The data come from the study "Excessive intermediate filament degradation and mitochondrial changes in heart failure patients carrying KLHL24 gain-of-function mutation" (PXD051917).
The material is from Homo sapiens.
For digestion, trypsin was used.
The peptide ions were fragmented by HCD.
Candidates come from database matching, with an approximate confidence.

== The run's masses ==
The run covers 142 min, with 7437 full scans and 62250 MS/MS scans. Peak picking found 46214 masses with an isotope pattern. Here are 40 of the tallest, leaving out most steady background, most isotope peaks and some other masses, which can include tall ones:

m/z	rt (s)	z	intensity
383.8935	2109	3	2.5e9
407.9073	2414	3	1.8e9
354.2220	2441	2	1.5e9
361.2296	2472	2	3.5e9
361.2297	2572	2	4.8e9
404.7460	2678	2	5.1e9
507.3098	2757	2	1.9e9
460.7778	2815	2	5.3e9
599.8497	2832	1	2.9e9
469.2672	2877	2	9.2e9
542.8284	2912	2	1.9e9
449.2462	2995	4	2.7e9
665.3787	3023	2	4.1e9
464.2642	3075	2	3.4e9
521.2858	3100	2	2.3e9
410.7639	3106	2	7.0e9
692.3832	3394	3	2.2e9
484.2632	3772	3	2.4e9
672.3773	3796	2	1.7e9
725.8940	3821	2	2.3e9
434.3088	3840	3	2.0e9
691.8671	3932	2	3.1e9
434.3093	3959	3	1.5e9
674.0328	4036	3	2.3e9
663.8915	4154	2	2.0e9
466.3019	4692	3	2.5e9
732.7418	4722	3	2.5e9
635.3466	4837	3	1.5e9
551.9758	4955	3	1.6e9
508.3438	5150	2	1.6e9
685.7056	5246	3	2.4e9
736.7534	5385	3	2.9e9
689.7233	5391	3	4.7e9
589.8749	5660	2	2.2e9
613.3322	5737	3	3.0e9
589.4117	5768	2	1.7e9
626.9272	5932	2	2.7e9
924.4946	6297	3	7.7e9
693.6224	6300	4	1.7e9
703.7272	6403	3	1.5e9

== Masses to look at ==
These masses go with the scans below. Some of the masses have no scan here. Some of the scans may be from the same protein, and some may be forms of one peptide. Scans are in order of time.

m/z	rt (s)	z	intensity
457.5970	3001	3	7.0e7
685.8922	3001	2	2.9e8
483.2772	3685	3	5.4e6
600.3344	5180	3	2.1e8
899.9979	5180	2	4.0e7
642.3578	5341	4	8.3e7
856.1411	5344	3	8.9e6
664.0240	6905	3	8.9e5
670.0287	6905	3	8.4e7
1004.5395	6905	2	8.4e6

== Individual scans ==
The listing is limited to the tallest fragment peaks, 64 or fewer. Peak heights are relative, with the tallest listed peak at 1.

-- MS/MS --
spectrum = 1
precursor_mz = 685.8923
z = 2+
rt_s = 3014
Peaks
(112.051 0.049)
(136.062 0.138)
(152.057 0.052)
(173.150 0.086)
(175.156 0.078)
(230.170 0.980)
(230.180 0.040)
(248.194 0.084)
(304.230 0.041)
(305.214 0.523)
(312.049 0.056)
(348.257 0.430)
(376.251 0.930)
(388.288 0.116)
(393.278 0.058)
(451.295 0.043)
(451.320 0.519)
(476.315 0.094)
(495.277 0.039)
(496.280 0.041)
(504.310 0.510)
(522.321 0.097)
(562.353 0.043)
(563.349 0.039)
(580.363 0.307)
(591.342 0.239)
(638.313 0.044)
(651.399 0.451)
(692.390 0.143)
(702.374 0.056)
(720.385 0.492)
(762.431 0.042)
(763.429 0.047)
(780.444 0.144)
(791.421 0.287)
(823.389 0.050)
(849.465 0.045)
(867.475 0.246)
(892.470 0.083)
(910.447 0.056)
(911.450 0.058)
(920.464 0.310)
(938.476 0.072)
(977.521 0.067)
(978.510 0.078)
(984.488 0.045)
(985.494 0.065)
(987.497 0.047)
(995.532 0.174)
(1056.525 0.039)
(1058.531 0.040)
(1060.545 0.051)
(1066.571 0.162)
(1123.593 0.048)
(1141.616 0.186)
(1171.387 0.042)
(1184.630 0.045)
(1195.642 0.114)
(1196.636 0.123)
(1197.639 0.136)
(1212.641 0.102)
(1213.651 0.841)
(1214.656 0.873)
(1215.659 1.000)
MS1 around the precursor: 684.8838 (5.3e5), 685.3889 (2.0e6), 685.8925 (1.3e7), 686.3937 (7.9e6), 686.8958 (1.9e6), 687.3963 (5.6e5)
Likeliest peptide: (+304.21)-AQSEAEK(+304.21)
Reliability: 0.99
Protein: Moesin (MSN, P26038) (or a close relative)
Peak identities: 376.25: b1, 305.21: intact tag, 451.32: y1, 504.31: b2, 720.39: b4, 651.40: y3, 348.26: a1, 920.46: b6, 580.36: y2, 791.42: b5, 867.48: y5, 591.34: b3, 995.53: y6, 780.44: y4, 692.39: a4, 476.32: a2, 892.47: a6, 978.51: y6-NH3, 977.52: y6-H2O, 702.37: b4-H2O, 763.43: a5, 849.47: y5-H2O, 562.35: y2-H2O, 762.43: y4-H2O, 563.35: a3

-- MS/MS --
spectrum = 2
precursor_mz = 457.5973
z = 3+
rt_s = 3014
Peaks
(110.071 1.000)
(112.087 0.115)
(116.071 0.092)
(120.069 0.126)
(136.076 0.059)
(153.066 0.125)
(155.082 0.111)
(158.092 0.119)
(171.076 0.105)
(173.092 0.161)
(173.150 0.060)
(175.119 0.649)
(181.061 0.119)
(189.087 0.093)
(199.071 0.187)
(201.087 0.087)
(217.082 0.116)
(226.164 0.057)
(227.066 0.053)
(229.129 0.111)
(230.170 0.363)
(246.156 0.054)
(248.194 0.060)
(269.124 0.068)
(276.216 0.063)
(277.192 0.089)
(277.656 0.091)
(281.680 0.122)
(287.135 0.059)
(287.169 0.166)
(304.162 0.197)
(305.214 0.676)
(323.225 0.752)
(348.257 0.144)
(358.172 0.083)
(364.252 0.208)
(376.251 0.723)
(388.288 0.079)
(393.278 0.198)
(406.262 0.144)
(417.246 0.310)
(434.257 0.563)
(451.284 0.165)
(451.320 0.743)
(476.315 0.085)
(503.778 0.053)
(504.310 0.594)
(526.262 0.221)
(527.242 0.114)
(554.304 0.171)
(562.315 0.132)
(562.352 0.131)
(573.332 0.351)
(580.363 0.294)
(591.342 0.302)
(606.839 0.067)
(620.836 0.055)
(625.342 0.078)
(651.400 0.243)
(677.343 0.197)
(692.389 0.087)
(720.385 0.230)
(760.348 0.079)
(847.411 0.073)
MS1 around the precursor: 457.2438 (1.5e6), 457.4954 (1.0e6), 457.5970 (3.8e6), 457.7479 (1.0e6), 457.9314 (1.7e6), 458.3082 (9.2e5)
Same neutral mass as scan 1, at another charge and at about the same time. Shared peaks include that scan's b1, b2, b3, b4, y1, y2 and y3.
Likeliest peptide: (+304.21)-AQSEAEK(+304.21)
Reliability: 0.99
Protein: Moesin (MSN, P26038) (or a close relative)
Peak identities: 451.32: y1, 376.25: b1, 305.21: intact tag, 504.31: b2, 573.33: b3-H2O, 591.34: b3, 580.36: y2, 651.40: y3, 720.39: b4, 348.26: a1, 562.35: y2-H2O, 281.68: y2-H2O^2, 692.39: a4, 476.32: a2, 226.16: y1^2

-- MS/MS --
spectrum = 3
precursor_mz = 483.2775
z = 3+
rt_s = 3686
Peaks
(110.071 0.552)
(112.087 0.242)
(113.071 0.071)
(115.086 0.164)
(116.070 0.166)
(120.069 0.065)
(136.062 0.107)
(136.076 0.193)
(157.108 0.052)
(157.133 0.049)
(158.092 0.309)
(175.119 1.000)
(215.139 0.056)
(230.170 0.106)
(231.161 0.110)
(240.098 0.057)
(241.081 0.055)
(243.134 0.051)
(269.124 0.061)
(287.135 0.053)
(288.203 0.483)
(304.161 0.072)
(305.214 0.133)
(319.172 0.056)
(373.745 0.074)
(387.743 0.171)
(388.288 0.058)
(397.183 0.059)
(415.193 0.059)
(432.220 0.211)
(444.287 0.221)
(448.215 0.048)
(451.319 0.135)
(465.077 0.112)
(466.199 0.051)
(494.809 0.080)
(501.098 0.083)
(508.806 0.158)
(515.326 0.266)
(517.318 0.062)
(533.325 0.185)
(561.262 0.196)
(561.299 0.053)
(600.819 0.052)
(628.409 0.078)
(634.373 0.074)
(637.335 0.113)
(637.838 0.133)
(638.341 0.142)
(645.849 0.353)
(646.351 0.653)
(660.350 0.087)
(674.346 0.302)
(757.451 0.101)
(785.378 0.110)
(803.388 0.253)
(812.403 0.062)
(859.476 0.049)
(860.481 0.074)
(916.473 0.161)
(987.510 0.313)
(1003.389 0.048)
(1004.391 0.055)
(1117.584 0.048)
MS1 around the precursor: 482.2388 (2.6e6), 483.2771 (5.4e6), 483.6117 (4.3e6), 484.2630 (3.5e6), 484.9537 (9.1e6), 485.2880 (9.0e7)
Likeliest peptide: (+304.21)-RALELEQER
Reliability: 0.99
Protein: Moesin (MSN, P26038)
Peak identities: 175.12: y1, 987.51: y8, 158.09: y1-NH3, 674.35: y5, 515.33: b2-NH3, 803.39: y6, 112.09: R-NH3 immonium, 444.29: b5^2, 432.22: y3, 561.26: y4, 387.74: b4^2, 916.47: y7, 508.81: b6^2, 305.21: intact tag, 785.38: y6-H2O, 231.16: b1^2, 757.45: b4-NH3, 628.41: b3-NH3, 304.16: y2, 415.19: y3-NH3, 215.14: int LE-CO, 287.14: y2-NH3, 157.11: y1-H2O, 243.13: int LE
Likely interfering peptide: (+304.21)-LDTHNLESGR, 3+, precursor 482.59. Ions: 319.17: y3, 448.22: y4, 533.33: b2, 561.30: y5, 634.37: b3, 812.40: y7

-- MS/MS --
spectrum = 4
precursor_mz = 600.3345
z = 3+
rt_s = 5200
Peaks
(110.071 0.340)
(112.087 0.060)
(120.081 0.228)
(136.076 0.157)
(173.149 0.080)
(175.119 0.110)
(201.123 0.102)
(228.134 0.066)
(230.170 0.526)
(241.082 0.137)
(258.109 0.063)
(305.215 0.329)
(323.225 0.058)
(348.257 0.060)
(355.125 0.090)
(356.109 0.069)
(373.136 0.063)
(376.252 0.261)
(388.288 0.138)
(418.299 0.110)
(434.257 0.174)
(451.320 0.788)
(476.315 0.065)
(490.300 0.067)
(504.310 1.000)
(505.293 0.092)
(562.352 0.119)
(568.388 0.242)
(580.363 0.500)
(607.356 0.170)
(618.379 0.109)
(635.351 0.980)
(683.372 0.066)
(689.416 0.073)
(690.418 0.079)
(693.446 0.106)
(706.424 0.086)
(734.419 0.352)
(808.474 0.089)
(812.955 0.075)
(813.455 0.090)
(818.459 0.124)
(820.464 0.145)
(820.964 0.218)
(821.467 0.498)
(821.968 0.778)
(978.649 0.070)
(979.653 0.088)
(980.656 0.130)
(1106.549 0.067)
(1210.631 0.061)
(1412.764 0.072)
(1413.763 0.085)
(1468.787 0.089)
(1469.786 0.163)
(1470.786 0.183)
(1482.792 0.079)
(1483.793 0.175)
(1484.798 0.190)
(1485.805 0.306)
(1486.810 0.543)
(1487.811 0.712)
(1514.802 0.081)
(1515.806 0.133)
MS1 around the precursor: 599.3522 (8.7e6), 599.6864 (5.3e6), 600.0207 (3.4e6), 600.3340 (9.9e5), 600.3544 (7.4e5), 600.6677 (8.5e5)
Likeliest peptide: (+304.21)-AQMVQEDLEK(+304.21)
Reliability: 0.99
Protein: Moesin (MSN, P26038)
Peak identities: 504.31: b2, 635.35: b3, 451.32: y1, 580.36: y2, 734.42: b4, 305.22: intact tag, 376.25: b1, 607.36: a3, 562.35: y2-H2O, 693.45: y3, 355.13: int QED-H2O, 808.47: y4, 706.42: a4, 1106.55: b7, 476.32: a2, 373.14: int QED, 348.26: a1

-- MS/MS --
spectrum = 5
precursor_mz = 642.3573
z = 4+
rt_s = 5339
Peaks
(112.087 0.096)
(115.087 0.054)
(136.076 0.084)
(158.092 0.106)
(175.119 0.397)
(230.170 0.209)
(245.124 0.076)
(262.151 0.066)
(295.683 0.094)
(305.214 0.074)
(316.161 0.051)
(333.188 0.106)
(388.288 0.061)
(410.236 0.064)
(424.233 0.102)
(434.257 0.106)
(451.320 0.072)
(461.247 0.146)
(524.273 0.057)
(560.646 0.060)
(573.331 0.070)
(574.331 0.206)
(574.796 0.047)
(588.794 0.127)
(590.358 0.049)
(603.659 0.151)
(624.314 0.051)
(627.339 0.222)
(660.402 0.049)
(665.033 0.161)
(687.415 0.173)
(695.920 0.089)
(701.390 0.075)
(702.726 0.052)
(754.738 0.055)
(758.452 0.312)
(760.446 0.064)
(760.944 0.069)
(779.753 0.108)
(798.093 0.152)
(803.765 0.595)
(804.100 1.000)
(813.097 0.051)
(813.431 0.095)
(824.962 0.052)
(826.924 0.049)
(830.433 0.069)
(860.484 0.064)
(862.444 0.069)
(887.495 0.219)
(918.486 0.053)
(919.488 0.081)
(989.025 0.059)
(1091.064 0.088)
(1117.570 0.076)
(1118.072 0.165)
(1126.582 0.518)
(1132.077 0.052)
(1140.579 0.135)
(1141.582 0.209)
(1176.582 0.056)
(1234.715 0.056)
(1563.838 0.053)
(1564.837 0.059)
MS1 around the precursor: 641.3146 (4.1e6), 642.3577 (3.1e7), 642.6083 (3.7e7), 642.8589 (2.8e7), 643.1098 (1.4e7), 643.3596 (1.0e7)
Likeliest peptide: (+304.21)-ERQEAEEAK(+304.21)EALLQASR
Reliability: 0.99
Protein: Moesin (MSN, P26038)
Peak identities: 175.12: y1, 758.45: y7, 627.34: b11^3, 887.50: y8, 574.33: y5, 687.42: y6, 665.03: b12^3, 603.66: b10^3, 461.25: y4, 588.79: b7^2, 158.09: y1-NH3, 434.26: b1, 333.19: y3, 424.23: b4^2, 112.09: R-NH3 immonium, 295.68: b2^2, 695.92: y10^2, 245.12: y2-NH3, 701.39: b3-NH3, 305.21: intact tag, 573.33: b2-NH3, 760.94: y11^2 isotope, 830.43: b4-NH3, 262.15: y2, 760.45: y11^2, 860.48: y13^2, 560.65: b9^3, 989.03: y15^2, 524.27: b6^2, 1176.58: b7, 824.96: y12^2, 702.73: b13^3, 624.31: b8^2, 316.16: y3-NH3, 660.40: y9^2, 590.36: b2

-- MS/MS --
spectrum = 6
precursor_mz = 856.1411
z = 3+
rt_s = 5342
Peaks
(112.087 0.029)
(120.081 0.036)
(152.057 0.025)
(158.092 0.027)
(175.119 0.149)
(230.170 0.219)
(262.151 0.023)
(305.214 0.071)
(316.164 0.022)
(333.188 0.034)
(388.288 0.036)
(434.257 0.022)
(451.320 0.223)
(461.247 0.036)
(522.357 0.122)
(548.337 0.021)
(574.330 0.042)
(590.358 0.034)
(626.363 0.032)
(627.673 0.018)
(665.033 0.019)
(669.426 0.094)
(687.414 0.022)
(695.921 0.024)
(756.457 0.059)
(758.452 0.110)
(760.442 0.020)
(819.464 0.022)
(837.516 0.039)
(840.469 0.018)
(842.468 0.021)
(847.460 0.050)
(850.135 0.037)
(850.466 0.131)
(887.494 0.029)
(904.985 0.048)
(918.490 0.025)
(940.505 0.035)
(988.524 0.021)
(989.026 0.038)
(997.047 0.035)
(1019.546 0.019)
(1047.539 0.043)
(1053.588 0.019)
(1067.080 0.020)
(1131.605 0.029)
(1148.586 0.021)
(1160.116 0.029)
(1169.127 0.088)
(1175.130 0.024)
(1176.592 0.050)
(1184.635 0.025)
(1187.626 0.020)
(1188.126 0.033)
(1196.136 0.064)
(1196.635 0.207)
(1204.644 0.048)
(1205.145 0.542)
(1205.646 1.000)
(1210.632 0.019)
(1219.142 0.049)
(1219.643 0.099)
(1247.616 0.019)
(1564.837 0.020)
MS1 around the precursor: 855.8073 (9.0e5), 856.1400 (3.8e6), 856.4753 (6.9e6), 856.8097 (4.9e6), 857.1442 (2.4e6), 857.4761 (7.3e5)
Same neutral mass as scan 5, at another charge and at about the same time. Shared peaks include scan 5's y4, y5, y6, y7, y8, y10^2, y11^2 and y15^2.
Likeliest peptide: (+304.21)-ERQEAEEAK(+304.21)EALLQASR
Reliability: 0.99
Protein: Moesin (MSN, P26038)
Peak identities: 175.12: y1, 850.47: precursor-NH3^3, 758.45: y7, 305.21: intact tag, 1176.59: b7, 847.46: b4, 904.99: b10^2, 1047.54: b6, 574.33: y5, 989.03: y15^2, 850.14: precursor-H2O^3, 461.25: y4, 997.05: b12^2, 940.51: b11^2, 590.36: b2, 333.19: y3, 112.09: R-NH3 immonium, 887.49: y8, 158.09: y1-NH3, 918.49: b5, 695.92: y10^2, 262.15: y2, 434.26: b1, 316.16: y3-NH3, 687.41: y6, 819.46: a4, 988.52: b12-NH3^2, 1148.59: a7, 760.44: y11^2, 1067.08: y16^2, 1053.59: b13^2, 1247.62: b8, 1019.55: a6, 840.47: b9^2

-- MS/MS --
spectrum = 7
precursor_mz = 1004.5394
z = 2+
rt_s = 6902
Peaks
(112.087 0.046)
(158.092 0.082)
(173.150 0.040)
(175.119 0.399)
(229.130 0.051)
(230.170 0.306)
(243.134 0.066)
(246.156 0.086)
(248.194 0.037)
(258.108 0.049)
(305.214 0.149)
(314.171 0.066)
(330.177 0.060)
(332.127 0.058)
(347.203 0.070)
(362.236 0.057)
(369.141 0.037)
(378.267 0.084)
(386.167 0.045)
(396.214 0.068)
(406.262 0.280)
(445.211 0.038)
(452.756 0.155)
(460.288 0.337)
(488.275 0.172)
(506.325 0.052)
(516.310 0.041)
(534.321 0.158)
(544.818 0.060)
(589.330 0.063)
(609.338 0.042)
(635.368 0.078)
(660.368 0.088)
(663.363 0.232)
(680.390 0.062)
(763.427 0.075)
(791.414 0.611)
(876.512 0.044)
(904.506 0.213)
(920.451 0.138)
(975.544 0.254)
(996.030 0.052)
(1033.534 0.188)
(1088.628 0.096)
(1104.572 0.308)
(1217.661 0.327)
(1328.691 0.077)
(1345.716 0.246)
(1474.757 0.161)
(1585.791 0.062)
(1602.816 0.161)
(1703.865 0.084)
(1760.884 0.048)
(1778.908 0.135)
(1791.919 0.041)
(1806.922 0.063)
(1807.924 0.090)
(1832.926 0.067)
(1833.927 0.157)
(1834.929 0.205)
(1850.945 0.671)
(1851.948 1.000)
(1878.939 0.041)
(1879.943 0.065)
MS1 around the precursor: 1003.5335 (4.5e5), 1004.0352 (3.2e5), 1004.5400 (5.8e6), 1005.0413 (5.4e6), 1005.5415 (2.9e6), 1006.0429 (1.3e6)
Likeliest peptide: (+304.21)-TQEQLALEMAELTAR
Reliability: 0.99
Protein: Moesin (MSN, P26038)
Peak identities: 791.41: b4, 175.12: y1, 460.29: y4, 1217.66: b8, 1104.57: y10, 406.26: b1, 975.54: b6, 1345.72: y12, 663.36: b3, 904.51: b5, 1033.53: y9, 1474.76: y13, 1602.82: y14, 534.32: b2, 305.21: intact tag, 920.45: y8, 1088.63: b7, 660.37: y6, 246.16: y2, 378.27: a1, 158.09: y1-NH3, 635.37: a3, 1328.69: y12-NH3, 763.43: a4, 347.20: y3, 314.17: int ALE, 243.13: int LE, 589.33: y5, 1585.79: y14-NH3, 330.18: y3-NH3, 332.13: int EMA, 996.03: precursor-NH3^2, 506.33: a2, 229.13: y2-NH3, 258.11: int QE, 112.09: R-NH3 immonium, 386.17: int QEQ, 876.51: a5, 609.34: y11^2, 516.31: b2-H2O, 445.21: int ALEM

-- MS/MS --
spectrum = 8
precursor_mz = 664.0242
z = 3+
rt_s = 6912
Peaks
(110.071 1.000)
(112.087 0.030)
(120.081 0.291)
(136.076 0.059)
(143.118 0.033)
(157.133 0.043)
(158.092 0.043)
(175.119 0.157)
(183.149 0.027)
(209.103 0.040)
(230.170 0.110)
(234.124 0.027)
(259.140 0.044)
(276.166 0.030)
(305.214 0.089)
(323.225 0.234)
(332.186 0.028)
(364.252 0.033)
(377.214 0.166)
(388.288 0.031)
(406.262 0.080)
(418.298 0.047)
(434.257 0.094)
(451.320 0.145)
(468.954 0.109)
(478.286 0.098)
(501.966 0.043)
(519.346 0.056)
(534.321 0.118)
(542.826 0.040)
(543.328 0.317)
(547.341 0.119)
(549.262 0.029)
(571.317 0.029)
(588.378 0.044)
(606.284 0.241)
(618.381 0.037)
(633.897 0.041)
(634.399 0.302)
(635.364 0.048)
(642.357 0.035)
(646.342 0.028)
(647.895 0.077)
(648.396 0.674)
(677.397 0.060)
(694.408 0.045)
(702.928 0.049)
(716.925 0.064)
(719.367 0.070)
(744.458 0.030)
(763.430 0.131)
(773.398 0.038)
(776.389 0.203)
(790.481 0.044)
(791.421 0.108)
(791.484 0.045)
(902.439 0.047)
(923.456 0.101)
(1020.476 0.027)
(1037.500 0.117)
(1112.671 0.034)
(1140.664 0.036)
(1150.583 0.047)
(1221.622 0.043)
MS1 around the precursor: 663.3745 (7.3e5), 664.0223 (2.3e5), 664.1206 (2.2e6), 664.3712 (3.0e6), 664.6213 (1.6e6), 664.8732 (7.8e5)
Likeliest peptide: (+304.21)-TQEQLALEMAELT(-18.01)AR
Reliability: 0.25
Other candidates: (+304.21)-TQEQLALEMAE(-18.01)LTAR [0.10]; anything else [0.65]
The doubt is over which residue is modified.
Protein: Moesin (MSN, P26038), if the peptide is right
Peak identities (best match): 175.12: y1, 763.43: a4, 534.32: b2, 791.42: b4, 305.21: intact tag, 406.26: b1, 635.36: a3, 902.44: y8, 158.09: y1-NH3, 773.40: y7, 642.36: y6, 112.09: R-NH3 immonium, 571.32: y5, 646.34: b3-NH3

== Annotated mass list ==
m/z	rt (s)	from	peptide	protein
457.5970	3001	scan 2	(+304.21)-AQSEAEK(+304.21)	MSN (or a close relative)
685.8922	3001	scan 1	(+304.21)-AQSEAEK(+304.21)	MSN (or a close relative)
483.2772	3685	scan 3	(+304.21)-RALELEQER	MSN
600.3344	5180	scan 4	(+304.21)-AQMVQEDLEK(+304.21)	MSN
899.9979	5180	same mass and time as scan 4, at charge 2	(+304.21)-AQMVQEDLEK(+304.21)	MSN
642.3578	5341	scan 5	(+304.21)-ERQEAEEAK(+304.21)EALLQASR	MSN
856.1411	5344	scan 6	(+304.21)-ERQEAEEAK(+304.21)EALLQASR	MSN
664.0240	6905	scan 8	(+304.21)-TQEQLALEMAELT(-18.01)AR (only a guess)	MSN, if the peptide is right
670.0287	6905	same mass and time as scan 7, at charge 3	(+304.21)-TQEQLALEMAELTAR	MSN
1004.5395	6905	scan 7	(+304.21)-TQEQLALEMAELTAR	MSN

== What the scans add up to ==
- Scans 1, 2, 3, 4, 5, 6 and 7: 5 peptides of Moesin (MSN, P26038). These scans cover residues 371-379, 382-388, 392-408, 413-427 and 449-458 of its 577 residues. 1 of the peptides could also come from a close relative. Scan 8 may belong here too.